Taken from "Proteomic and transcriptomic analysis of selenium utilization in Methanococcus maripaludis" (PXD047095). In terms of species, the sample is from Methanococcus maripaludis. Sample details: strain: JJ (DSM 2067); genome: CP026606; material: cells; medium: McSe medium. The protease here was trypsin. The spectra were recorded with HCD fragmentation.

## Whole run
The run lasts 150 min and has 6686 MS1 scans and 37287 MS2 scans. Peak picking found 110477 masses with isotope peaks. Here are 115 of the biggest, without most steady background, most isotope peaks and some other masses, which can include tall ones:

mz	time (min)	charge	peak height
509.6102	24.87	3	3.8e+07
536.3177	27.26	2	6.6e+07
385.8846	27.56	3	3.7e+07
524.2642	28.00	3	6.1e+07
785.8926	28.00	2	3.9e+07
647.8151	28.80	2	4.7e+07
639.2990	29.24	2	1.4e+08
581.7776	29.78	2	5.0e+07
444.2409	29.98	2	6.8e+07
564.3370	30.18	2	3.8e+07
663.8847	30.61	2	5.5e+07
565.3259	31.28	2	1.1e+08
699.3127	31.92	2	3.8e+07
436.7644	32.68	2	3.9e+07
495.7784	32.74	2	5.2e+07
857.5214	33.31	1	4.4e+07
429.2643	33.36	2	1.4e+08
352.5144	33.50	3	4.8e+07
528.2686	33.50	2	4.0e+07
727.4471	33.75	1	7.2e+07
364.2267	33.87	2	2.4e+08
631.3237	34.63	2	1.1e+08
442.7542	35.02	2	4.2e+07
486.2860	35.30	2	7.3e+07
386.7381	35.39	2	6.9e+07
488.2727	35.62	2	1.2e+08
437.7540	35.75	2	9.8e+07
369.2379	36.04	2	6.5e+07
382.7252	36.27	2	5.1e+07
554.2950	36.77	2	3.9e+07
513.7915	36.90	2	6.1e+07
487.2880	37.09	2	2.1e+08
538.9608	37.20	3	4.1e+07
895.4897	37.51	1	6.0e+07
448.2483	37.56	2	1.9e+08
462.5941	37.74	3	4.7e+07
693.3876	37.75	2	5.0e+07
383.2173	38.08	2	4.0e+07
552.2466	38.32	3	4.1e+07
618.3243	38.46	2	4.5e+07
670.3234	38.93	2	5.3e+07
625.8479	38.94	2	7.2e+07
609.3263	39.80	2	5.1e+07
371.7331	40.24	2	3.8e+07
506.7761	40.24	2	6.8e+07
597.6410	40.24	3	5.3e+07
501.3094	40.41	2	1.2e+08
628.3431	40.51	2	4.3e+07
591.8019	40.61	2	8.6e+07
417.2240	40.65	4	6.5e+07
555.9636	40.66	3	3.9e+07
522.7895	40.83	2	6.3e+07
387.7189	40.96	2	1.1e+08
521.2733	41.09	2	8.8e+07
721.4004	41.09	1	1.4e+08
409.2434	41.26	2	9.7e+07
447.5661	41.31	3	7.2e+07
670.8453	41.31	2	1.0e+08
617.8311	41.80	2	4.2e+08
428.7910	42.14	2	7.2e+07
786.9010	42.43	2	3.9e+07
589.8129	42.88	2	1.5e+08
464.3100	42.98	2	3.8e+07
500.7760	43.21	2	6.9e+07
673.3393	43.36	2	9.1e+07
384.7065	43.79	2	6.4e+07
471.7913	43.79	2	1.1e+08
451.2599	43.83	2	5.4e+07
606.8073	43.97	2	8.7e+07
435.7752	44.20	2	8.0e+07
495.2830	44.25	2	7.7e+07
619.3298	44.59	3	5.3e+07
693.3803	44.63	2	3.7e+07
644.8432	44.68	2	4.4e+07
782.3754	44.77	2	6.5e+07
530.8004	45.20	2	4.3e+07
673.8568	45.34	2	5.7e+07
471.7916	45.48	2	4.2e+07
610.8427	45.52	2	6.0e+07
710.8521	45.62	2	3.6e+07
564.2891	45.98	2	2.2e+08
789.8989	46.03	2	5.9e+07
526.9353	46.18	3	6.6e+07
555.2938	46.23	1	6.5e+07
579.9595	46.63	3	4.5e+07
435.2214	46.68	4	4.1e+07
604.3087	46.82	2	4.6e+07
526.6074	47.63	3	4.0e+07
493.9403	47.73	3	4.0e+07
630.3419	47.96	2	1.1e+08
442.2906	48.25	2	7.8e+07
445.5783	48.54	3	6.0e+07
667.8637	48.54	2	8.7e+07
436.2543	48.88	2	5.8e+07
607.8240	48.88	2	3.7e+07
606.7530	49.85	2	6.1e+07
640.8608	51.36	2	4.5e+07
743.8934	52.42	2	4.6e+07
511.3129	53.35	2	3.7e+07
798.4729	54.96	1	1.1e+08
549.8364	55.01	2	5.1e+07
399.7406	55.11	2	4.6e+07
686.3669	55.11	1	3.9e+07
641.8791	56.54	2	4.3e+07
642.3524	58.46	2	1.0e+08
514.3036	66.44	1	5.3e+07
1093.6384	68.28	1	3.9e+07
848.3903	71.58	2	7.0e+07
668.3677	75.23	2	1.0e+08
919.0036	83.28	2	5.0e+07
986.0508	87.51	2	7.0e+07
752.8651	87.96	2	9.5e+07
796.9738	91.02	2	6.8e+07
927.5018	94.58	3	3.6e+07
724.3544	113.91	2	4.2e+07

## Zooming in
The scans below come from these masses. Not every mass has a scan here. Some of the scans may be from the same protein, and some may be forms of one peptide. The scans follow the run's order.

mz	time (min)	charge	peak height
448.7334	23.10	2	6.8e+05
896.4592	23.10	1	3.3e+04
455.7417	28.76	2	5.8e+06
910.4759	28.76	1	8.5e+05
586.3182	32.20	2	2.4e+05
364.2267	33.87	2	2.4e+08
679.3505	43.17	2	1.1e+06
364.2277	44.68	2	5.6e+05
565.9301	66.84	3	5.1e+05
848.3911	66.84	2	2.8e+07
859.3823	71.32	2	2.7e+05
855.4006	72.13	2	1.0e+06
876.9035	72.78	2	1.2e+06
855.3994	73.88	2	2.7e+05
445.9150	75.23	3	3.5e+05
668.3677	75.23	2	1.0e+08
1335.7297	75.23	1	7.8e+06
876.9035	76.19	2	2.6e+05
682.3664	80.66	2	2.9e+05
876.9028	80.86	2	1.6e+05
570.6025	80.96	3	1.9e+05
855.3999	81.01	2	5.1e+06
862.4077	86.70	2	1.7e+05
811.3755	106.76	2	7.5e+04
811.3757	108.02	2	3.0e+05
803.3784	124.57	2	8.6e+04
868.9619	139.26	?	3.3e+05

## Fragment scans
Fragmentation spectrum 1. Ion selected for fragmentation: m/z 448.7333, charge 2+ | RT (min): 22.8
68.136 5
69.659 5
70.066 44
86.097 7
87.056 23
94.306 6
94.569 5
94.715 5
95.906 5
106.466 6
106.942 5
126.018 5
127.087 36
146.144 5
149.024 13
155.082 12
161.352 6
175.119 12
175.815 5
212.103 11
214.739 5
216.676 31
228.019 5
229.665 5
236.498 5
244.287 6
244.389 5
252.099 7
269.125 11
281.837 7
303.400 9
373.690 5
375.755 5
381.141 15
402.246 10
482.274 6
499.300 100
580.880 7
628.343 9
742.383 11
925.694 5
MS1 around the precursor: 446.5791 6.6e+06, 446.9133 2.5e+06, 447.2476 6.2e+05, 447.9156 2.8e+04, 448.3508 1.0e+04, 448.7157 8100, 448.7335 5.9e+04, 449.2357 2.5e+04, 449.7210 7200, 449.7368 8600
Leading candidate: GPNEPGGIR
Probability correct: 0.99
Next best: none
Assignments:
- 175.119: y1 +R
- 402.246: y4 +GGI
- 499.300: y5 +P
- 628.343: y6 +E
- 742.383: y7 +N
- 155.082: b2 +GP
- 269.125: b3 +N
- 482.274: y5-17
- 252.099: b3-17
- 381.141: b4-17
- 127.087: a2
- 212.103: internal-PN
- 70.066: imm P
- 86.097: imm L/I
- 87.056: imm N

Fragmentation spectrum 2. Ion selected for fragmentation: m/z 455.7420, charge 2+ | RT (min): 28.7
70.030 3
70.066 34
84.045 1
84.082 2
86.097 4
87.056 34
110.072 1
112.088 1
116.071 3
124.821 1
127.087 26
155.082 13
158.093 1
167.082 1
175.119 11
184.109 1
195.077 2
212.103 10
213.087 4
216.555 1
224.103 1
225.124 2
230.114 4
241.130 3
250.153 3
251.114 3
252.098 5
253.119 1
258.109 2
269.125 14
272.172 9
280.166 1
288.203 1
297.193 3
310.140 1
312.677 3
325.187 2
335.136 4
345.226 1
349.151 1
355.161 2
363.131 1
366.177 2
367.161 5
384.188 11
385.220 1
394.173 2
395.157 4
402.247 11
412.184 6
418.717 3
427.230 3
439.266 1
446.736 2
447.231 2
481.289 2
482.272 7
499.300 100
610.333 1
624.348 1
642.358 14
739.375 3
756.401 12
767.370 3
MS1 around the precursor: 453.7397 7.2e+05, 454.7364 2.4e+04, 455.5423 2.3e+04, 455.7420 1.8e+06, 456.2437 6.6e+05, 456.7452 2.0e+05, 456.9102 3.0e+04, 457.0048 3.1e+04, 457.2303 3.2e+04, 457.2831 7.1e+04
Against scan 1, this peptide measures about 14.02 Da heavier. Recurring here: that scan's b2, b3, y1, y4 and y5. Moved by the same mass: scan 1's y6 to 642.358, y7 to 756.401.
Leading candidate: GPNE(+14.02)PGGIR
Probability correct: 0.90
Next best: none
Assignments:
- 175.119: y1 +R
- 288.203: y2 +I
- 345.226: y3 +G
- 402.247: y4 +G
- 499.300: y5 +P
- 250.153: y5(2+)
- 642.358: y6 +E(+14.02)
- 756.401: y7 +N
- 427.230: y8(2+) +P
- 155.082: b2 +GP
- 269.125: b3 +N
- 412.184: b4 +E(+14.02)
- 158.093: y1-17
- 385.220: y4-17
- 482.272: y5-17
- 624.348: y6-18
- 312.677: y6-18(2+)
- 739.375: y7-17
- 418.717: y8-17(2+)
- 251.114: b3-18
- 252.098: b3-17
- 394.173: b4-18
- 395.157: b4-17
- 127.087: a2
- 241.130: a3
- 384.188: a4
- 446.736: p-18(2+)
- 447.231: p-17(2+)
- 184.109: internal-PN-28
- 212.103: internal-PN
- 230.114: internal-NE(+14.02)-28
- 258.109: internal-NE(+14.02)
- 325.187: internal-PGGI
- 355.161: internal-PNE(+14.02)
- 70.066: imm P
- 86.097: imm L/I
- 87.056: imm N
- 112.088: imm R-17

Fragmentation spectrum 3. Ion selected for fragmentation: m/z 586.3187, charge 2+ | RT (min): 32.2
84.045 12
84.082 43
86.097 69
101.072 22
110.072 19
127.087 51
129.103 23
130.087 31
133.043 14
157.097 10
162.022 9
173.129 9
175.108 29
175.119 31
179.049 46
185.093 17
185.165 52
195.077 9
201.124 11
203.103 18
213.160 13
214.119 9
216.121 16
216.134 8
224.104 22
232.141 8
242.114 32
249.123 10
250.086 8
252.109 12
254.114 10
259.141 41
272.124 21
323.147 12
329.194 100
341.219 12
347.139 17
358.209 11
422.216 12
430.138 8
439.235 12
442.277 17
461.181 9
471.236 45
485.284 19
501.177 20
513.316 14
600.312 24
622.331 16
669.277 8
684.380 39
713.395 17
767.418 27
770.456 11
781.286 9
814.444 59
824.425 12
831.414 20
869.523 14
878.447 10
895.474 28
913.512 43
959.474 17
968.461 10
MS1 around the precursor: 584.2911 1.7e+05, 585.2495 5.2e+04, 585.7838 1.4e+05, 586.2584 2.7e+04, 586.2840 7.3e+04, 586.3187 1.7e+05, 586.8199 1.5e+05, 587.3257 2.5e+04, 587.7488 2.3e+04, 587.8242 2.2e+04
Leading candidate: VIQM(+15.99)GNALPGR
Probability correct: 0.99
Next best: none
Assignments:
- 175.119: y1 +R
- 232.141: y2 +G
- 329.194: y3 +P
- 442.277: y4 +L
- 513.316: y5 +A
- 684.380: y7 +GN
- 831.414: y8 +M(+15.99)
- 959.474: y9 +Q
- 213.160: b2 +VI
- 341.219: b3 +Q
- 767.418: y8-64
- 895.474: y9-64
- 185.165: a2
- 84.045: imm Q-17
- 86.097: imm L/I
- 101.072: imm Q

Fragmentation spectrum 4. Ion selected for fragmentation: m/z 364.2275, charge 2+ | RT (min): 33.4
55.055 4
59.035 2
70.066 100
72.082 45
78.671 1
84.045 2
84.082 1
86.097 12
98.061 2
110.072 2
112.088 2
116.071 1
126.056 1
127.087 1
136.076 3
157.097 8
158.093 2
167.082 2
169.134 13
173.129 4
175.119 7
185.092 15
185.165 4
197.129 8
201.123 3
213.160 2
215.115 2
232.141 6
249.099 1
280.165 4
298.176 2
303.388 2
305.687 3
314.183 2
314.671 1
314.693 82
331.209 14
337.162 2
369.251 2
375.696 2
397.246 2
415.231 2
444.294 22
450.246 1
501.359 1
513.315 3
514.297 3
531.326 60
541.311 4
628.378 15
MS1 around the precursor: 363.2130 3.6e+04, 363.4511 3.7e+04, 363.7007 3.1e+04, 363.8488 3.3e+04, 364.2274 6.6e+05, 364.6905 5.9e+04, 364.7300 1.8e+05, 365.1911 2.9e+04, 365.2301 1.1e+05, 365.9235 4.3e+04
Leading candidate: VPSLVGR
Probability correct: 0.99
Next best: none
Assignments:
- 175.119: y1 +R
- 232.141: y2 +G
- 331.209: y3 +V
- 444.294: y4 +L
- 531.326: y5 +S
- 628.378: y6 +P
- 314.693: y6(2+)
- 197.129: b2 +VP
- 397.246: b4 +SL
- 158.093: y1-17
- 215.115: y2-17
- 314.183: y3-17
- 513.315: y5-18
- 514.297: y5-17
- 305.687: y6-18(2+)
- 169.134: a2
- 369.251: a4
- 157.097: internal-VG
- 167.082: internal-PS-18
- 173.129: internal-SL-28
- 185.092: internal-PS
- 185.165: internal-LV-28
- 201.123: internal-SL
- 213.160: internal-LV
- 280.165: internal-PSL-18
- 298.176: internal-PSL
- 70.066: imm P
- 72.082: imm V
- 86.097: imm L/I
- 112.088: imm R-17

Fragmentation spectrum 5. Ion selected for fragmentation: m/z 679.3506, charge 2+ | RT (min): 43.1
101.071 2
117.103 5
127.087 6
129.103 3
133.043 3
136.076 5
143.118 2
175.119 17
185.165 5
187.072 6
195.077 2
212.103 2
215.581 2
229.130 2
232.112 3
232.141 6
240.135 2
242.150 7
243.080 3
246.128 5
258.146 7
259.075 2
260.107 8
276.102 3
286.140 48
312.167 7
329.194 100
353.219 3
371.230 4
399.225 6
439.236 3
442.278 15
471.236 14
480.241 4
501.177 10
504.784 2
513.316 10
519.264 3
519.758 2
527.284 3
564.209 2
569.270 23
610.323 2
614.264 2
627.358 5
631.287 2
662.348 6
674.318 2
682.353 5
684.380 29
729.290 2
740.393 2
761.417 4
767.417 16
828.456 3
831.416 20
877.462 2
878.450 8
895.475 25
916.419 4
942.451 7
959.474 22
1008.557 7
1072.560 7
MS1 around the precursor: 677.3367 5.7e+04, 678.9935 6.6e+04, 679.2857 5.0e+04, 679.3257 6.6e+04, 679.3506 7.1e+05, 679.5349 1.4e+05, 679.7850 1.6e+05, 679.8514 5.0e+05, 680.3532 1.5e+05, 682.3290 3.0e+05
Relative to scan 3, this peptide measures about 186.06 Da heavier. The peaks in common include scan 3's y1, y2, y3, y4, y5, y7, y8 and y9. Moved by the same mass: that scan's b2 to 399.225 (b4 here), b3 to 527.284 (b5 here).
Leading candidate: ADVIQM(+15.99)GNALPGR
Probability correct: 0.99
Next best: none
Assignments:
- 175.119: y1 +R
- 232.141: y2 +G
- 329.194: y3 +P
- 442.278: y4 +L
- 513.316: y5 +A
- 627.358: y6 +N
- 684.380: y7 +G
- 831.416: y8 +M(+15.99)
- 959.474: y9 +Q
- 480.241: y9(2+)
- 1072.560: y10 +I
- 187.072: b2 +AD
- 286.140: b3 +V
- 399.225: b4 +I
- 527.284: b5 +Q
- 674.318: b6 +M(+15.99)
- 916.419: b9 +GNA
- 312.167: y3-17
- 767.417: y8-64
- 895.475: y9-64
- 942.451: y9-17
- 1008.557: y10-64
- 610.323: b6-64
- 258.146: a3
- 371.230: a4
- 242.150: internal-IQ
- 276.102: internal-QM(+15.99)
- 101.071: imm Q

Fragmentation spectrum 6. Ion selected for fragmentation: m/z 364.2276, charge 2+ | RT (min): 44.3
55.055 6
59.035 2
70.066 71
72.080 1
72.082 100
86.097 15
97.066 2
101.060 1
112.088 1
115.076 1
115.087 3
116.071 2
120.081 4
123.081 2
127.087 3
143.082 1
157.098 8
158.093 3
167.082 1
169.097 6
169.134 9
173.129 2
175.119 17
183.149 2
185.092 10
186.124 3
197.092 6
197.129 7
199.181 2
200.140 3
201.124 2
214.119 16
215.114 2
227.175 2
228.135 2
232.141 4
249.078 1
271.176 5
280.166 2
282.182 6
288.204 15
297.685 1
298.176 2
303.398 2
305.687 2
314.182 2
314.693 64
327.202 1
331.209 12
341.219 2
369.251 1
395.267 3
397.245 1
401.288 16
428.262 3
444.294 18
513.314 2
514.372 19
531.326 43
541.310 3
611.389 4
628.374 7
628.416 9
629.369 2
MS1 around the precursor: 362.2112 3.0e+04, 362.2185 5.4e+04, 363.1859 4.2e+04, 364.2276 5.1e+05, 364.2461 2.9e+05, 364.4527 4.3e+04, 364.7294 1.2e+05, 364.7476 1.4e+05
The same precursor as scan 4, but 11 min later. Recurring here: that scan's b4, y1, y2, y3, y4, y5, y6 and y6(2+).
Leading candidate: VPSLVGR
Probability correct: 0.99
Next best: none
Assignments:
- 175.119: y1 +R
- 232.141: y2 +G
- 331.209: y3 +V
- 444.294: y4 +L
- 531.326: y5 +S
- 628.374: y6 +P
- 314.693: y6(2+)
- 197.129: b2 +VP
- 397.245: b4 +SL
- 158.093: y1-17
- 215.114: y2-17
- 314.182: y3-17
- 513.314: y5-18
- 305.687: y6-18(2+)
- 169.134: a2
- 369.251: a4
- 157.098: internal-VG
- 167.082: internal-PS-18
- 173.129: internal-SL-28
- 185.092: internal-PS
- 201.124: internal-SL
- 280.166: internal-PSL-18
- 298.176: internal-PSL
- 70.066: imm P
- 72.082: imm V
- 86.097: imm L/I
- 112.088: imm R-17

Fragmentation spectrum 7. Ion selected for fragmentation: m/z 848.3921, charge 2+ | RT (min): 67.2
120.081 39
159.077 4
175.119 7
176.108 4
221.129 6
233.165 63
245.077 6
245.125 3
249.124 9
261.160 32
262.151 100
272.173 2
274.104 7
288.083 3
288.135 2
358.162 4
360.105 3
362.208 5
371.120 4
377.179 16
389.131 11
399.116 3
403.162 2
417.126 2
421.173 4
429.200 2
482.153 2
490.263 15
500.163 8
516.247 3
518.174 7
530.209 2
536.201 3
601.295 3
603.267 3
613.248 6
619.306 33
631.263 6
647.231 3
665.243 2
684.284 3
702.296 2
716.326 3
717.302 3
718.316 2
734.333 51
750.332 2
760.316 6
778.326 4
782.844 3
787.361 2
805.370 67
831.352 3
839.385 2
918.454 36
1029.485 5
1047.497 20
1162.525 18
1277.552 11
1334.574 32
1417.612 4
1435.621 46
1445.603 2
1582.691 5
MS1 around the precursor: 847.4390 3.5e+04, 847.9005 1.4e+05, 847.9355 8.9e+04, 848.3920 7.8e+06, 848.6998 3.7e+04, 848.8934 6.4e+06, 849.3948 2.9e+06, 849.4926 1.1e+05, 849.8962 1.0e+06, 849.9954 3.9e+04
Leading candidate: IFTGDDELADELDSR
Probability correct: 0.99
Next best: none
Assignments:
- 175.119: y1 +R
- 262.151: y2 +S
- 377.179: y3 +D
- 490.263: y4 +L
- 619.306: y5 +E
- 734.333: y6 +D
- 805.370: y7 +A
- 918.454: y8 +L
- 1047.497: y9 +E
- 1162.525: y10 +D
- 1277.552: y11 +D
- 1334.574: y12 +G
- 1435.621: y13 +T
- 718.316: y13(2+)
- 1582.691: y14 +F
- 261.160: b2 +IF
- 362.208: b3 +T
- 778.326: b7
- 245.125: y2-17
- 601.295: y5-18
- 716.326: y6-18
- 717.302: y6-17
- 787.361: y7-18
- 1029.485: y9-18
- 1417.612: y13-18
- 782.844: y14-18(2+)
- 516.247: b5-18
- 760.316: b7-18
- 233.165: a2
- 750.332: a7
- 839.385: p-18(2+)
- 159.077: internal-TG
- 221.129: internal-FT-28
- 245.077: internal-DE
- 249.124: internal-FT
- 274.104: internal-TGD
- 288.083: internal-GDD
- 358.162: internal-DEL
- 360.105: internal-DDE
- 389.131: internal-TGDD
- 417.126: internal-GDDE
- 421.173: internal-FTGD
- 429.200: internal-DELA
- 120.081: imm F

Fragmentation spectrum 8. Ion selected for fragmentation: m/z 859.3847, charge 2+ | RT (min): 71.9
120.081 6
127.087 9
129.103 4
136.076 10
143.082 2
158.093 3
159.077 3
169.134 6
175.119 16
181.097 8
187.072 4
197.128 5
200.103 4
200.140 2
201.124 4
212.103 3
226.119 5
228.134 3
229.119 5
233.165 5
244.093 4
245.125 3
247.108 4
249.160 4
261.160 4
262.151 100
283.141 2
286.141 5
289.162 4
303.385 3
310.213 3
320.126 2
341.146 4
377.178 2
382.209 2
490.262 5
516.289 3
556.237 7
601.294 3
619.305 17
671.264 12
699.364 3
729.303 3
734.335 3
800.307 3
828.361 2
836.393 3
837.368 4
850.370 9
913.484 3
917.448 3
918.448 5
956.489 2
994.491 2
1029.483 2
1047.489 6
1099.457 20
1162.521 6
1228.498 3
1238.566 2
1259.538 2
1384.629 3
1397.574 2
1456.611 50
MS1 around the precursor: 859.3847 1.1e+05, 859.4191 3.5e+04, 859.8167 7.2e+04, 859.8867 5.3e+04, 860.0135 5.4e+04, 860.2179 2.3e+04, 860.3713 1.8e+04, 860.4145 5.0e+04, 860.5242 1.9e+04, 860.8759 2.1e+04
Relative to scan 7, this peptide measures about 21.99 Da heavier. The peaks in common include that scan's y2, y3, y4, y5, y6, y8, y9 and y10. Shifted by that mass, divided by the ion's charge: scan 7's b7 to 800.307, y13(2+) to 729.303.
Leading candidate: IFTGDDELADELDSR + a sodium ion in place of a proton (+21.982 Da) (site open)
Probability correct: 0.90
Next best: none
Assignments:
- 175.119: y1 +R
- 262.151: y2 +S
- 377.178: y3 +D
- 490.262: y4 +L
- 619.305: y5 +E
- 734.335: y6 +D
- 918.448: y8 +LA
- 1047.489: y9 +E
- 1162.521: y10 +D
- 729.303: y13(2+) +TGD(+21.98)
- 261.160: b2 +IF
- 556.237: b5 +TGD(+21.98)
- 671.264: b6 +D
- 800.307: b7 +E
- 1099.457: b10 +LAD
- 1228.498: b11 +E
- 1456.611: b13 +LD
- 158.093: y1-17
- 245.125: y2-17
- 601.294: y5-18
- 1029.483: y9-18
- 233.165: a2
- 850.370: p-18(2+)
- 159.077: internal-TG
- 187.072: internal-AD
- 201.124: internal-LD-28
- 229.119: internal-LD
- 120.081: imm F

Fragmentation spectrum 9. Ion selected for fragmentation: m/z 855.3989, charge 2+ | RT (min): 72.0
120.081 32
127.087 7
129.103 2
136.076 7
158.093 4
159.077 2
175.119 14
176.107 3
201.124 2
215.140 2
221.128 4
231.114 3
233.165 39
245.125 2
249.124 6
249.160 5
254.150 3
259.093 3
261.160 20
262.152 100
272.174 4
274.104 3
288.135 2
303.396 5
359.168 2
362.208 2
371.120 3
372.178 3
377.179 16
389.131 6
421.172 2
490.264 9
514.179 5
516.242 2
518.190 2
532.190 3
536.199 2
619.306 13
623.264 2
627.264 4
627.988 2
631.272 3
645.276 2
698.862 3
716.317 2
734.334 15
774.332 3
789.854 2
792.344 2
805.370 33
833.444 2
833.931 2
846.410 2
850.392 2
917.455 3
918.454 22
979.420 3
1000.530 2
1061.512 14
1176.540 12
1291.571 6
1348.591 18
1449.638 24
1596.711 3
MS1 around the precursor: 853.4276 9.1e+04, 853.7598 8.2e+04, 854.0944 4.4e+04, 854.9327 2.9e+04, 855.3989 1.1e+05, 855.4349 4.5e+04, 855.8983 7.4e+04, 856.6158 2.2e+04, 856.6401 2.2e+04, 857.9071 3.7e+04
Against scan 7, this peptide measures about 14.01 Da heavier. Shared peaks include that scan's y1, y2, y3, y4, y5, y6, y7 and y8. Shifted by that mass: that scan's b7 to 792.344, y9 to 1061.512, y10 to 1176.540, y11 to 1291.571, y12 to 1348.591.
Leading candidate: IFTGDDE(+14.02)LADELDSR
Probability correct: 0.90
Next best: none
Assignments:
- 175.119: y1 +R
- 262.152: y2 +S
- 377.179: y3 +D
- 490.264: y4 +L
- 619.306: y5 +E
- 734.334: y6 +D
- 805.370: y7 +A
- 918.454: y8 +L
- 1061.512: y9 +E(+14.02)
- 1176.540: y10 +D
- 1291.571: y11 +D
- 1348.591: y12 +G
- 1449.638: y13 +T
- 1596.711: y14 +F
- 261.160: b2 +IF
- 362.208: b3 +T
- 792.344: b7
- 158.093: y1-17
- 245.125: y2-17
- 359.168: y3-18
- 716.317: y6-18
- 789.854: y14-18(2+)
- 516.242: b5-18
- 631.272: b6-18
- 774.332: b7-18
- 233.165: a2
- 159.077: internal-TG
- 221.128: internal-FT-28
- 231.114: internal-FT-18
- 249.124: internal-FT
- 259.093: internal-DE(+14.02)
- 274.104: internal-TGD
- 372.178: internal-DE(+14.02)L
- 389.131: internal-TGDD
- 421.172: internal-FTGD
- 120.081: imm F

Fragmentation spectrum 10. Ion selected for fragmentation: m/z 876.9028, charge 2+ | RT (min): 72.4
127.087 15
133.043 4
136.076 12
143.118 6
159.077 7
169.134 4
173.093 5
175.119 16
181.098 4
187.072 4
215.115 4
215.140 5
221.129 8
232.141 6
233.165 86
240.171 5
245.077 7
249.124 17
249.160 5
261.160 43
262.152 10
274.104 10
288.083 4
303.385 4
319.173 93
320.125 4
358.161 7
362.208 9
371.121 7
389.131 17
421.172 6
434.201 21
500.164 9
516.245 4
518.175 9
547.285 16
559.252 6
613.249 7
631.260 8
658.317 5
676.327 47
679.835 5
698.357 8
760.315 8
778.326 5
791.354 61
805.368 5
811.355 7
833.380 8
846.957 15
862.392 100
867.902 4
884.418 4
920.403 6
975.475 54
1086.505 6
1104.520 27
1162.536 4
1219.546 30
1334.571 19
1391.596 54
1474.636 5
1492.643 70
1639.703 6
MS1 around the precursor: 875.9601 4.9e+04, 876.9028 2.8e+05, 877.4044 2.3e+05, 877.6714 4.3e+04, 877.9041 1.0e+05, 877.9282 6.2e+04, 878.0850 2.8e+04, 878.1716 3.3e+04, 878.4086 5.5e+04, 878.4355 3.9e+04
Leading candidate: IFTGDDELADELD(+57.02)SR
Probability correct: 0.40
Next best: none
Assignments:
- 175.119: y1 +R
- 262.152: y2 +S
- 434.201: y3 +D(+57.02)
- 547.285: y4 +L
- 676.327: y5 +E
- 791.354: y6 +D
- 862.392: y7 +A
- 975.475: y8 +L
- 1104.520: y9 +E
- 1219.546: y10 +D
- 1334.571: y11 +D
- 1391.596: y12 +G
- 1492.643: y13 +T
- 1639.703: y14 +F
- 261.160: b2 +IF
- 362.208: b3 +T
- 778.326: b7
- 658.317: y5-18
- 1086.505: y9-18
- 1474.636: y13-18
- 811.355: y14-18(2+)
- 516.245: b5-18
- 760.315: b7-18
- 233.165: a2
- 867.902: p-18(2+)
- 159.077: internal-TG
- 187.072: internal-AD
- 221.129: internal-FT-28
- 245.077: internal-DE
- 249.124: internal-FT
- 274.104: internal-TGD
- 288.083: internal-GDD
- 358.161: internal-DEL
- 389.131: internal-TGDD
- 421.172: internal-FTGD

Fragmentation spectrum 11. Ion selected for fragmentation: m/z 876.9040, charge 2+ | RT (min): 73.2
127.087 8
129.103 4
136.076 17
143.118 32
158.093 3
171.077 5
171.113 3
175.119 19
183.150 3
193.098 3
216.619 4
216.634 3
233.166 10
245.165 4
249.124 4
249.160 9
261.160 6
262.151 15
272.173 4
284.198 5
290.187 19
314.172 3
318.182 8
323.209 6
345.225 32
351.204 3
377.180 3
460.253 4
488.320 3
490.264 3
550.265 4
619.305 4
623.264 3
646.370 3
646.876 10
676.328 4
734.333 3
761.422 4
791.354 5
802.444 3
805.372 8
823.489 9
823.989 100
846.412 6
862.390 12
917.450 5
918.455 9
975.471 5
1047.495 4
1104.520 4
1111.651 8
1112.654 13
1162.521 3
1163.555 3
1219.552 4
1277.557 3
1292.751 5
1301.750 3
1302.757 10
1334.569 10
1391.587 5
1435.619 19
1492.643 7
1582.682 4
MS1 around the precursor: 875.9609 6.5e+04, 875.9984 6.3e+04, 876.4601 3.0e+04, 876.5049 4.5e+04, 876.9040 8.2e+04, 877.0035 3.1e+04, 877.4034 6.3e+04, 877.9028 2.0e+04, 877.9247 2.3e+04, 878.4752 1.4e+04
Compared with scan 7, the neutral mass is about 57.02 Da heavier. Recurring here: that scan's y7, y8, y9, y10, y11, y12, y13 and y14. Shifted by that mass: that scan's b2 to 318.182.
Leading candidate: (+57.02)-IFTGDDELADELDSR
Probability correct: 0.70
Next best: IFTGDDELADE(+57.02)LDSR [0.05]; IFTGDDE(+57.02)LADELDSR [0.05]
Assignments (top candidate):
- 175.119: y1 +R
- 262.151: y2 +S
- 377.180: y3 +D
- 490.264: y4 +L
- 619.305: y5 +E
- 734.333: y6 +D
- 805.372: y7 +A
- 918.455: y8 +L
- 1047.495: y9 +E
- 1162.521: y10 +D
- 1277.557: y11 +D
- 1334.569: y12 +G
- 1435.619: y13 +T
- 1582.682: y14 +F
- 171.113: b1 +(+57.02)-I
- 318.182: b2 +F
- 158.093: y1-17
- 143.118: a1
- 290.187: a2
- 314.172: internal-ELA

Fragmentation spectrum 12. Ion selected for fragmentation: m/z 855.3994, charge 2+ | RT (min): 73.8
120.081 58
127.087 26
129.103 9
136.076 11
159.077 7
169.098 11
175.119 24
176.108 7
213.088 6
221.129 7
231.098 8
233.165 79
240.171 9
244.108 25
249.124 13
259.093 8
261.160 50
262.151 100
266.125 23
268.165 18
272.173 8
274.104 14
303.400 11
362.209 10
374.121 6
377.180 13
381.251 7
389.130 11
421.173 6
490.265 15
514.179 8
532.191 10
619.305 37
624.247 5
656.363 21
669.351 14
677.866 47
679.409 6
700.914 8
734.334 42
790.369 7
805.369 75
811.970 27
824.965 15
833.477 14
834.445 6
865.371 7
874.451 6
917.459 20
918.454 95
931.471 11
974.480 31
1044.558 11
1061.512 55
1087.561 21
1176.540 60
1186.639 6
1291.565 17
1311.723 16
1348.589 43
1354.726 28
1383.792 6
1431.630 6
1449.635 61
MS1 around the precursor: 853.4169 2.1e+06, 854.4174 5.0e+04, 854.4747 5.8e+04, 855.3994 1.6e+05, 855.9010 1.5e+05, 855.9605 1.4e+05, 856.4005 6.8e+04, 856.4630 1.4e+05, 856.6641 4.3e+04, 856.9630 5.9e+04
Same precursor as scan 9, but 2 min later. Recurring here: scan 9's y6, y7, y8, y9, y10, y11, y12 and y13.
Leading candidate: IFTGDDE(+14.02)LADELDSR
Probability correct: 0.90
Next best: none
Assignments:
- 175.119: y1 +R
- 262.151: y2 +S
- 377.180: y3 +D
- 490.265: y4 +L
- 619.305: y5 +E
- 734.334: y6 +D
- 805.369: y7 +A
- 918.454: y8 +L
- 1061.512: y9 +E(+14.02)
- 1176.540: y10 +D
- 1291.565: y11 +D
- 1348.589: y12 +G
- 1449.635: y13 +T
- 261.160: b2 +IF
- 362.209: b3 +T
- 1431.630: y13-18
- 233.165: a2
- 159.077: internal-TG
- 221.129: internal-FT-28
- 231.098: internal-DE(+14.02)-28
- 249.124: internal-FT
- 259.093: internal-DE(+14.02)
- 274.104: internal-TGD
- 374.121: internal-DDE(+14.02)
- 389.130: internal-TGDD
- 421.173: internal-FTGD
- 120.081: imm F

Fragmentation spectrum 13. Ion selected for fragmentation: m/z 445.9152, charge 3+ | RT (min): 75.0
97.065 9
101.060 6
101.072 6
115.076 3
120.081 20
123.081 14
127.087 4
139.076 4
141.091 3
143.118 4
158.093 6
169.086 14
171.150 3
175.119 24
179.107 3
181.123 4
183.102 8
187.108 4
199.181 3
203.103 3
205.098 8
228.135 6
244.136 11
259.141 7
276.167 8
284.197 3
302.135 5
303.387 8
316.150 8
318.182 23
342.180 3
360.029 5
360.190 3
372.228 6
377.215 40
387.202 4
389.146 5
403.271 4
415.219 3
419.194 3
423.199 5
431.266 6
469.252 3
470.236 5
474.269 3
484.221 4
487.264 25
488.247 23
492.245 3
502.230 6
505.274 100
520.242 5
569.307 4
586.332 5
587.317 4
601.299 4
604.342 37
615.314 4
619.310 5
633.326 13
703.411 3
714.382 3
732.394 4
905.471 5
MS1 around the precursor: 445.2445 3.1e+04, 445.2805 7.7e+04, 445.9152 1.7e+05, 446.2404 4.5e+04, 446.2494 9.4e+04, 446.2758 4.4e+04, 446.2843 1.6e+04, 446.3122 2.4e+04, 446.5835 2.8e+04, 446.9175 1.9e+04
Leading candidate: FGILSDVVQTTR
Probability correct: 0.99
Next best: none
Assignments:
- 175.119: y1 +R
- 276.167: y2 +T
- 377.215: y3 +T
- 505.274: y4 +Q
- 604.342: y5 +V
- 703.411: y6 +V
- 905.471: y8 +SD
- 205.098: b2 +FG
- 318.182: b3 +I
- 431.266: b4 +L
- 633.326: b6 +SD
- 732.394: b7 +V
- 158.093: y1-17
- 259.141: y2-17
- 360.190: y3-17
- 487.264: y4-18
- 488.247: y4-17
- 244.136: y4-18(2+)
- 586.332: y5-18
- 587.317: y5-17
- 615.314: b6-18
- 714.382: b7-18
- 403.271: a4
- 203.103: internal-TT
- 228.135: internal-VQ
- 284.197: internal-GIL
- 302.135: internal-SDV
- 316.150: internal-LSD
- 415.219: internal-LSDV
- 101.072: imm Q
- 120.081: imm F

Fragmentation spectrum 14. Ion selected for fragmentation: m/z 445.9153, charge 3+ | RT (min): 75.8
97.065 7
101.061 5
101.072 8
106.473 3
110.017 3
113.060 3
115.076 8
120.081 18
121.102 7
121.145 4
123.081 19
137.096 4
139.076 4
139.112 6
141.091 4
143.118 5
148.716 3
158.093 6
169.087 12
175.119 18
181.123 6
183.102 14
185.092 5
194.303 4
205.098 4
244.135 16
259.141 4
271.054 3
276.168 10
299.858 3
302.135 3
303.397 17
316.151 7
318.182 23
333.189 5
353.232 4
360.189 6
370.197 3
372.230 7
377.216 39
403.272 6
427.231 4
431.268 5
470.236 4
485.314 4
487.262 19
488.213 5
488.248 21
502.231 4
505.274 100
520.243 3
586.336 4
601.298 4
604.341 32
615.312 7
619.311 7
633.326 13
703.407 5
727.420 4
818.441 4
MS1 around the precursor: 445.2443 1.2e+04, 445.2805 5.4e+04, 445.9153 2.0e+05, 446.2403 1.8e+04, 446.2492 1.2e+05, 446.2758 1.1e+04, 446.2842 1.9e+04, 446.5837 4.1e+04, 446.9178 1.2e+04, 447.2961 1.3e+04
Same precursor as scan 13. The peaks in common include scan 13's b4, b6, y1, y2, y3, y4, y5 and y6.
Leading candidate: FGILSDVVQTTR
Probability correct: 0.99
Next best: none
Assignments:
- 175.119: y1 +R
- 276.168: y2 +T
- 377.216: y3 +T
- 505.274: y4 +Q
- 604.341: y5 +V
- 703.407: y6 +V
- 818.441: y7 +D
- 205.098: b2 +FG
- 318.182: b3 +I
- 431.268: b4 +L
- 633.326: b6 +SD
- 158.093: y1-17
- 259.141: y2-17
- 360.189: y3-17
- 487.262: y4-18
- 488.248: y4-17
- 244.135: y4-18(2+)
- 586.336: y5-18
- 615.312: b6-18
- 403.272: a4
- 302.135: internal-SDV
- 316.151: internal-LSD
- 101.072: imm Q
- 120.081: imm F

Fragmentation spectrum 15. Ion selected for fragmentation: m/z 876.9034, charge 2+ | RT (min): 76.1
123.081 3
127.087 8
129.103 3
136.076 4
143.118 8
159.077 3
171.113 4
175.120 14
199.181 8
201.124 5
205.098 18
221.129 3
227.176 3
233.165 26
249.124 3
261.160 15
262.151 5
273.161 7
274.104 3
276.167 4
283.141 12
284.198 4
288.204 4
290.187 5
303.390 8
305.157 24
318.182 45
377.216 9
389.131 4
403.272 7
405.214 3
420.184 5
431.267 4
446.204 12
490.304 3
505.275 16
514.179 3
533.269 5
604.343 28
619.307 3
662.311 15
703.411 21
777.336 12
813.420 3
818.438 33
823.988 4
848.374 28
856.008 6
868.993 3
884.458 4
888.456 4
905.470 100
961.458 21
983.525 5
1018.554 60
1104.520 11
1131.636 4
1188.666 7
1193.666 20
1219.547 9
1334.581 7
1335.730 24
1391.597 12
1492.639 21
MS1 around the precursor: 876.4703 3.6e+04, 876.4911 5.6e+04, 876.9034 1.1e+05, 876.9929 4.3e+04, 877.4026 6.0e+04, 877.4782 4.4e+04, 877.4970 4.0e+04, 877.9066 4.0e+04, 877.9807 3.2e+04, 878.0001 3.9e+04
Leading candidate: IFTGDDE(+57.02)LADELDSR
Probability correct: 0.45
Next best: IFTGDDELAD(+57.02)ELDSR [0.20]
Assignments (top candidate):
- 175.120: y1 +R
- 262.151: y2 +S
- 619.307: y5 +ELD
- 1104.520: y9
- 1219.547: y10 +D
- 1334.581: y11 +D
- 1391.597: y12 +G
- 1492.639: y13 +T
- 261.160: b2 +IF
- 233.165: a2

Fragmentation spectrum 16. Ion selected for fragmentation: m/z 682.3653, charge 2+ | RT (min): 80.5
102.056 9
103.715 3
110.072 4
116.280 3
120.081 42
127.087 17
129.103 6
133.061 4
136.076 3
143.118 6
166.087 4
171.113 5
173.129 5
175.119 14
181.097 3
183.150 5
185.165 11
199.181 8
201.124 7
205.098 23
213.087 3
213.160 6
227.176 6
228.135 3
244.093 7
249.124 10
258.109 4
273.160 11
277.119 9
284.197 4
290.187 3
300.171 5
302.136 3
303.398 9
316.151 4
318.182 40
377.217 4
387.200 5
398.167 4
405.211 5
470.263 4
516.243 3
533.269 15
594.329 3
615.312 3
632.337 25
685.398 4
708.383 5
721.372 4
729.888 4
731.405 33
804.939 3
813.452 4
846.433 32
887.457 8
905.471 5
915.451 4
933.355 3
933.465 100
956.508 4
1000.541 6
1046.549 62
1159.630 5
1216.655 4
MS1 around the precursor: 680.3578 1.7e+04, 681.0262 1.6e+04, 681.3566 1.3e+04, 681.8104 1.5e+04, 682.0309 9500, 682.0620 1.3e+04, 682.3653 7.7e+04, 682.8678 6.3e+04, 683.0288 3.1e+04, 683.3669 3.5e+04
Leading candidate: FGILSDVVQT(+27.99)TR
Probability correct: 0.45
Next best: FGILSDVVQTT(+27.99)R [0.45]
Assignments (top candidate):
- 175.119: y1 +R
- 405.211: y3 +T(+27.99)T
- 533.269: y4 +Q
- 632.337: y5 +V
- 731.405: y6 +V
- 846.433: y7 +D
- 933.465: y8 +S
- 1046.549: y9 +L
- 1159.630: y10 +I
- 1216.655: y11 +G
- 205.098: b2 +FG
- 318.182: b3 +I
- 387.200: y3-18
- 516.243: y4-17
- 915.451: y8-18
- 300.171: b3-18
- 615.312: b6-18
- 813.452: b8-18
- 290.187: a3
- 143.118: internal-GI-28
- 171.113: internal-GI
- 173.129: internal-LS-28
- 199.181: internal-IL-28
- 201.124: internal-LS
- 227.176: internal-IL
- 228.135: internal-VQ
- 258.109: internal-QT(+27.99)
- 284.197: internal-GIL
- 302.136: internal-SDV
- 316.151: internal-LSD
- 120.081: imm F

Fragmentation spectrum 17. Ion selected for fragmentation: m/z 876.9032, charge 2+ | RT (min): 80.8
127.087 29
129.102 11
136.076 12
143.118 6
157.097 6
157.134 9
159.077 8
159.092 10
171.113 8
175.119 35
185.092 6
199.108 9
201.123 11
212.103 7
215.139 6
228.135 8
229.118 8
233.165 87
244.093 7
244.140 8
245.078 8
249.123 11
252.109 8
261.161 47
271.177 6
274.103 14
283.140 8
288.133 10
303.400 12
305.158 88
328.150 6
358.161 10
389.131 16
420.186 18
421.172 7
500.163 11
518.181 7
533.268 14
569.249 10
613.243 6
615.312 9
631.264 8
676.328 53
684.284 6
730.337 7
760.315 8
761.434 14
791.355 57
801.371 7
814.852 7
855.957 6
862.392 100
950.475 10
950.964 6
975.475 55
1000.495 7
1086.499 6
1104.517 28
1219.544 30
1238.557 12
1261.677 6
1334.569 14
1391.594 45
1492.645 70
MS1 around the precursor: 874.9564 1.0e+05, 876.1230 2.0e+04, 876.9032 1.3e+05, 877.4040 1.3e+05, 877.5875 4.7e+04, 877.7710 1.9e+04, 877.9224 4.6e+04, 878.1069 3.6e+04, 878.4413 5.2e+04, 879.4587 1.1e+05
Leading candidate: IFTGDDELADE(+57.02)LDSR
Probability correct: 0.45
Next best: IFTGDDELADELD(+57.02)SR [0.25]
Assignments (top candidate):
- 175.119: y1 +R
- 676.328: y5
- 791.355: y6 +D
- 862.392: y7 +A
- 975.475: y8 +L
- 1104.517: y9 +E
- 1219.544: y10 +D
- 1334.569: y11 +D
- 1391.594: y12 +G
- 1492.645: y13 +T
- 261.161: b2 +IF
- 244.140: y2-18
- 1086.499: y9-18
- 760.315: b7-18
- 233.165: a2
- 159.077: internal-TG
- 201.123: internal-LD-28
- 229.118: internal-LD
- 245.078: internal-DE
- 249.123: internal-FT
- 274.103: internal-TGD
- 358.161: internal-DEL
- 389.131: internal-TGDD
- 421.172: internal-FTGD

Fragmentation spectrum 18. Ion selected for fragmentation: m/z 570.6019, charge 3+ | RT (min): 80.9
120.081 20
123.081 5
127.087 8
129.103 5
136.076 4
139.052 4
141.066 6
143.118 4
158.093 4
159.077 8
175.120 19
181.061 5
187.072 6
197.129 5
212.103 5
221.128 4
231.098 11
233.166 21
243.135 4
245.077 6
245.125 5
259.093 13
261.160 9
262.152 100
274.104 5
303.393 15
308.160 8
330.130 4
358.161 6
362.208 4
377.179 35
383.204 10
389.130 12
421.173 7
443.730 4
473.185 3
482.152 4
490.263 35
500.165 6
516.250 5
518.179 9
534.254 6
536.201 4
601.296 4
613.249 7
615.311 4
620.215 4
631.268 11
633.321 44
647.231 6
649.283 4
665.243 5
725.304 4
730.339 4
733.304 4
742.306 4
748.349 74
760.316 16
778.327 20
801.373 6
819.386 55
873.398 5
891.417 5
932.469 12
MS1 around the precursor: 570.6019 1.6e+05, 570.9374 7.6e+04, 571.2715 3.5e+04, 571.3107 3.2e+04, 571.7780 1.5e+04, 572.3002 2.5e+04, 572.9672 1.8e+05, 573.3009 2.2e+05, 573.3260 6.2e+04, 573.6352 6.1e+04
The same neutral mass as scan 12, in a different charge state, but 7 min later. A modification may sit on another residue here, which would move the fragments between the two sites. Recurring here: scan 12's b2, b3, y1, y2, y3 and y4.
Leading candidate: IFTGDDELADE(+14.02)LDSR
Probability correct: 0.90
Next best: none
Assignments:
- 175.120: y1 +R
- 262.152: y2 +S
- 377.179: y3 +D
- 490.263: y4 +L
- 633.321: y5 +E(+14.02)
- 748.349: y6 +D
- 819.386: y7 +A
- 932.469: y8 +L
- 261.160: b2 +IF
- 362.208: b3 +T
- 534.254: b5 +GD
- 649.283: b6 +D
- 778.327: b7 +E
- 891.417: b8 +L
- 158.093: y1-17
- 245.125: y2-17
- 615.311: y5-18
- 308.160: y5-18(2+)
- 730.339: y6-18
- 801.373: y7-18
- 516.250: b5-18
- 631.268: b6-18
- 760.316: b7-18
- 873.398: b8-18
- 233.166: a2
- 141.066: internal-TG-18
- 159.077: internal-TG
- 187.072: internal-AD
- 231.098: internal-DE(+14.02)-28
- 243.135: internal-EL
- 245.077: internal-DE
- 259.093: internal-DE(+14.02)
- 274.104: internal-TGD
- 330.130: internal-ADE(+14.02)
- 358.161: internal-DEL
- 389.130: internal-TGDD
- 421.173: internal-FTGD
- 473.185: internal-DDEL
- 120.081: imm F

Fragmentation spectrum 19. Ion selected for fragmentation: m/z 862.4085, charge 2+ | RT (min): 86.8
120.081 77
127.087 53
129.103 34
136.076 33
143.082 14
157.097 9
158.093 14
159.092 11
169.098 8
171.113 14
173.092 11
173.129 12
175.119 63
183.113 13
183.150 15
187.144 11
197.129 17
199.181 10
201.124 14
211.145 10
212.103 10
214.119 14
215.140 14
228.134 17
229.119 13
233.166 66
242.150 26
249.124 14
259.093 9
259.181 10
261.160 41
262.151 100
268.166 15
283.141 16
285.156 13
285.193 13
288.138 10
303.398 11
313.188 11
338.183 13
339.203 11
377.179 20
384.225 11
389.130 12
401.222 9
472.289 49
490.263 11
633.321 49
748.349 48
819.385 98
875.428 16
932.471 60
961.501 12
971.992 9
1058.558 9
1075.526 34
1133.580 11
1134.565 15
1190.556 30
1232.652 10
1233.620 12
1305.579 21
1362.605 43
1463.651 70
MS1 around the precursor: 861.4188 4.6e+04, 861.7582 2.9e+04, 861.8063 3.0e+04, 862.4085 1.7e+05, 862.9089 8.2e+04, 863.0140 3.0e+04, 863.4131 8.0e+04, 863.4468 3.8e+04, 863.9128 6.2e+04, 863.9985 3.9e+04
Compared with scan 12, this peptide measures about 14.02 Da heavier. Recurring here: scan 12's b2, y1, y2, y3 and y4. Shifted by that mass: that scan's y5 to 633.321, y6 to 748.349, y7 to 819.385, y8 to 932.471, y9 to 1075.526.
Leading candidate: IFTGDDE(+14.02)LADE(+14.02)LDSR
Probability correct: 0.90
Next best: none
Assignments:
- 175.119: y1 +R
- 262.151: y2 +S
- 377.179: y3 +D
- 490.263: y4 +L
- 633.321: y5 +E(+14.02)
- 748.349: y6 +D
- 819.385: y7 +A
- 932.471: y8 +L
- 1075.526: y9 +E(+14.02)
- 1190.556: y10 +D
- 1305.579: y11 +D
- 1362.605: y12 +G
- 1463.651: y13 +T
- 261.160: b2 +IF
- 158.093: y1-17
- 401.222: b4-18
- 233.166: a2
- 201.124: internal-LD-28
- 229.119: internal-LD
- 249.124: internal-FT
- 259.093: internal-DE(+14.02)
- 389.130: internal-TGDD
- 120.081: imm F

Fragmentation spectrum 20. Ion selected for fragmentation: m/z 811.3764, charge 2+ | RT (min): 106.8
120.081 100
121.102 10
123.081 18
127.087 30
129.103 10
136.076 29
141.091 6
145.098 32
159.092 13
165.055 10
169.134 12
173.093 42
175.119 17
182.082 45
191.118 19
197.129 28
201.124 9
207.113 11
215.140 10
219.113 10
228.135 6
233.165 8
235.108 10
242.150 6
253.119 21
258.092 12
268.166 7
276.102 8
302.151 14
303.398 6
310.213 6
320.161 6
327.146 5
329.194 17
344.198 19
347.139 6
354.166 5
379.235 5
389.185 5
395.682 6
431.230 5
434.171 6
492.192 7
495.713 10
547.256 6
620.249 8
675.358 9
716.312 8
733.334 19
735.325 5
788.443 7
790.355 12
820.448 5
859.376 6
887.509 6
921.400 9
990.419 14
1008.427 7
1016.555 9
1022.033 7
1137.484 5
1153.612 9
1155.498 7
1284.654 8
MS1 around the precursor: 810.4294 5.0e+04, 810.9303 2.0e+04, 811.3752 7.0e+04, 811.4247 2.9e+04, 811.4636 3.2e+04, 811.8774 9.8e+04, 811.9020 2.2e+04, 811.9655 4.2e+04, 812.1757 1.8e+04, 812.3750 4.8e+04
Leading candidate: WSAM(+15.99)QIGMSFITAY
Probability correct: 0.99
Next best: none
Assignments:
- 182.082: y1 +Y
- 253.119: y2 +A
- 354.166: y3 +T
- 492.192: b4
- 620.249: b5 +Q
- 733.334: b6 +I
- 790.355: b7 +G
- 921.400: b8 +M
- 1008.427: b9 +S
- 1155.498: b10 +F
- 235.108: y2-18
- 327.146: b3-18
- 716.312: b6-17
- 990.419: b9-18
- 1137.484: b10-18
- 258.092: internal-GMS-18
- 276.102: internal-GMS
- 302.151: internal-IGM
- 347.139: internal-AM(+15.99)Q
- 389.185: internal-M(+15.99)QI
- 434.171: internal-SAM(+15.99)Q
- 120.081: imm F
- 136.076: imm Y
- 159.092: imm W

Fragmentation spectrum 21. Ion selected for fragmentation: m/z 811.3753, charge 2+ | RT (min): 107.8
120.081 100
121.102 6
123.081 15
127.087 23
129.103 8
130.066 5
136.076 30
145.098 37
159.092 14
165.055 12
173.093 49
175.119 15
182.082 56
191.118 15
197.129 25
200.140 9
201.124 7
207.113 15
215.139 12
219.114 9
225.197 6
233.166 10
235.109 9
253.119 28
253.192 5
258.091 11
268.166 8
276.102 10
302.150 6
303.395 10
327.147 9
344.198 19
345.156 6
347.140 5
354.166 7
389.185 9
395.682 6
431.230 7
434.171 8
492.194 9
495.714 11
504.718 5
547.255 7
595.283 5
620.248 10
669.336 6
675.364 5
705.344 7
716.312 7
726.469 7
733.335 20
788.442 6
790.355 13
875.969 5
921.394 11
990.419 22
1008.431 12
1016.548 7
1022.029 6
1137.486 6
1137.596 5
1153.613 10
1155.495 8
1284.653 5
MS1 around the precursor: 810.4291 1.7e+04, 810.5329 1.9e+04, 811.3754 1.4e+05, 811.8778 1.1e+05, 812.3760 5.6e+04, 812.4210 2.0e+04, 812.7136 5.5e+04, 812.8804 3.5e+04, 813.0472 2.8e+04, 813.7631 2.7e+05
Same precursor as scan 20. Shared peaks include scan 20's b6, b7, b8, b9, b10, y1, y2 and y3.
Leading candidate: WSAM(+15.99)QIGMSFITAY
Probability correct: 0.99
Next best: none
Assignments:
- 182.082: y1 +Y
- 253.119: y2 +A
- 354.166: y3 +T
- 345.156: b3 +WSA
- 492.194: b4 +M(+15.99)
- 620.248: b5 +Q
- 733.335: b6 +I
- 790.355: b7 +G
- 921.394: b8 +M
- 1008.431: b9 +S
- 1155.495: b10 +F
- 235.109: y2-18
- 327.147: b3-18
- 669.336: b6-64
- 716.312: b6-17
- 990.419: b9-18
- 1137.486: b10-18
- 705.344: a6
- 145.098: internal-TA-28
- 173.093: internal-TA
- 197.129: internal-IT-18
- 215.139: internal-IT
- 276.102: internal-M(+15.99)Q
- 347.140: internal-AM(+15.99)Q
- 389.185: internal-M(+15.99)QI
- 434.171: internal-SAM(+15.99)Q
- 120.081: imm F
- 136.076: imm Y
- 159.092: imm W

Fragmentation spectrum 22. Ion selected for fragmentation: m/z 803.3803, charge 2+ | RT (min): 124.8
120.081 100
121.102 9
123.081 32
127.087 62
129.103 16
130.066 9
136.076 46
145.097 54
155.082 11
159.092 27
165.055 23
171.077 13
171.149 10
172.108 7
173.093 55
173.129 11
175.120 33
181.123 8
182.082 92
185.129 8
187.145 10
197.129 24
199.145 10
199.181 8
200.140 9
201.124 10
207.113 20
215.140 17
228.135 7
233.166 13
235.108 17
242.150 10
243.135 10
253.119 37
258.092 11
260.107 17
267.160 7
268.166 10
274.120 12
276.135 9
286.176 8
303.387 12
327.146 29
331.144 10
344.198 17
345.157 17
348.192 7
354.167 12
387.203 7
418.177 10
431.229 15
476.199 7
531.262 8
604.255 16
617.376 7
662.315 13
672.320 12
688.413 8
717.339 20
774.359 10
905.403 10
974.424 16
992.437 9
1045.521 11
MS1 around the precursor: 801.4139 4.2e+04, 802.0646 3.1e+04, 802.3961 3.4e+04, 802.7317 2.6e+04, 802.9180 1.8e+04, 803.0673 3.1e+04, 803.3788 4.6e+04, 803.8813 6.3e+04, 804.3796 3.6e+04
Compared with scan 21, this peptide measures about 15.99 Da lighter. Shared peaks include scan 21's b3, y1, y2 and y3. Shifted by that mass: scan 21's b4 to 476.199, b5 to 604.255, b6 to 717.339, b7 to 774.359, b8 to 905.403.
Leading candidate: WSAMQIGMSFITAY
Probability correct: 0.99
Next best: none
Assignments:
- 182.082: y1 +Y
- 253.119: y2 +A
- 354.167: y3 +T
- 274.120: b2 +WS
- 345.157: b3 +A
- 476.199: b4 +M
- 604.255: b5 +Q
- 717.339: b6 +I
- 774.359: b7 +G
- 905.403: b8 +M
- 992.437: b9 +S
- 235.108: y2-18
- 327.146: b3-18
- 974.424: b9-18
- 268.166: internal-ITA-18
- 286.176: internal-ITA
- 331.144: internal-AMQ
- 348.192: internal-SFI
- 418.177: internal-SAMQ
- 120.081: imm F
- 136.076: imm Y
- 159.092: imm W

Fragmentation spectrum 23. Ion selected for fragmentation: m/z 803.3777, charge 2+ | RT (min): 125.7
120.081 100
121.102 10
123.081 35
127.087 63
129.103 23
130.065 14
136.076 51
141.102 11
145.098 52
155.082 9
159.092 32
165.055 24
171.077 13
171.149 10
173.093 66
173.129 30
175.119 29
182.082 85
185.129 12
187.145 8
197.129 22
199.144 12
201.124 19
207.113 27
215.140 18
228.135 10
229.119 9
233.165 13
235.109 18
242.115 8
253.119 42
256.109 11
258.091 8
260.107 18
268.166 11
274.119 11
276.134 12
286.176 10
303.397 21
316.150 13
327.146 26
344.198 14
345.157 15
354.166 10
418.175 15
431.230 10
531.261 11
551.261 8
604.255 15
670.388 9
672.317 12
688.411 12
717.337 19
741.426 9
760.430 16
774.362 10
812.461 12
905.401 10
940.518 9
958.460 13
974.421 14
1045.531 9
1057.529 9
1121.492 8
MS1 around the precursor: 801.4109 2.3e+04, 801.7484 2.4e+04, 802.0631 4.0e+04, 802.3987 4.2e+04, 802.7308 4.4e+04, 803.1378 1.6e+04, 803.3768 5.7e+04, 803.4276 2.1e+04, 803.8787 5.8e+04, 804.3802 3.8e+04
The same precursor as scan 22. Recurring here: scan 22's b3, b5, b6, b7, b8, y1, y2 and y3.
Leading candidate: WSAMQIGMSFITAY
Probability correct: 0.99
Next best: none
Assignments:
- 182.082: y1 +Y
- 253.119: y2 +A
- 354.166: y3 +T
- 274.119: b2 +WS
- 345.157: b3 +A
- 604.255: b5 +MQ
- 717.337: b6 +I
- 774.362: b7 +G
- 905.401: b8 +M
- 235.109: y2-18
- 256.109: b2-18
- 327.146: b3-18
- 974.421: b9-18
- 1121.492: b10-18
- 268.166: internal-ITA-18
- 286.176: internal-ITA
- 418.175: internal-SAMQ
- 120.081: imm F
- 136.076: imm Y
- 159.092: imm W

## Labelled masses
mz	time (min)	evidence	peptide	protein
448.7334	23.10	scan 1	GPNEPGGIR	mcrA
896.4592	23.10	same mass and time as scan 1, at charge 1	GPNEPGGIR	mcrA
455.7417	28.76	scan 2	GPNE(+14.02)PGGIR	mcrA
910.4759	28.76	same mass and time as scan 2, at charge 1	GPNE(+14.02)PGGIR	mcrA
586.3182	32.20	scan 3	VIQM(+15.99)GNALPGR	mcrA
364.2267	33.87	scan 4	VPSLVGR	mcrA
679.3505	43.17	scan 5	ADVIQM(+15.99)GNALPGR	mcrA
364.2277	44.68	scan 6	VPSLVGR	mcrA
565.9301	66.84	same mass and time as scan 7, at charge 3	IFTGDDELADELDSR	mcrA
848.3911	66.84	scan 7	IFTGDDELADELDSR	mcrA
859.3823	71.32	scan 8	IFTGDDELADELDSR, carrying a sodium ion in place of a proton (+21.982 Da) at an undetermined site	mcrA
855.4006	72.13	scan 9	IFTGDDE(+14.02)LADELDSR	mcrA
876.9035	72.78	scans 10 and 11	(+57.02)-IFTGDDELADELDSR (uncertain)	mcrA, if the peptide is right
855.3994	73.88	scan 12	IFTGDDE(+14.02)LADELDSR	mcrA
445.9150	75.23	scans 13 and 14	FGILSDVVQTTR	mcrA
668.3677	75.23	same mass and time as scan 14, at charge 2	FGILSDVVQTTR	mcrA
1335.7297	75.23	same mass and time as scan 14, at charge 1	FGILSDVVQTTR	mcrA
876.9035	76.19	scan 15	IFTGDDE(+57.02)LADELDSR (only a guess)	mcrA, if the peptide is right
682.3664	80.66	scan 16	FGILSDVVQT(+27.99)TR (site uncertain)	mcrA
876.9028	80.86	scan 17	IFTGDDELADE(+57.02)LDSR (only a guess)	mcrA, if the peptide is right
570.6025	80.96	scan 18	IFTGDDELADE(+14.02)LDSR	mcrA
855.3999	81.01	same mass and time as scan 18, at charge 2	IFTGDDELADE(+14.02)LDSR	mcrA
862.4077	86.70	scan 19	IFTGDDE(+14.02)LADE(+14.02)LDSR	mcrA
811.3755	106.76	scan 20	WSAM(+15.99)QIGMSFITAY	mcrA
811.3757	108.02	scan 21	WSAM(+15.99)QIGMSFITAY	mcrA
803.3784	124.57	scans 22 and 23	WSAMQIGMSFITAY	mcrA
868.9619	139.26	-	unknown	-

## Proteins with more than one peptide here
- Scans 1, 2, 3, 4, 5, 6, 7, 8, 9, 12, 13, 14, 16, 18, 19, 20, 21, 22 and 23: 7 peptides of Methyl-coenzyme M reductase subunit alpha (mcrA, A0A7J9PKB0). These scans cover residues 169-183, 214-220, 230-243, 262-274 and 278-298 of its 553 residues. Scans 10, 11, 15 and 17 may belong here too.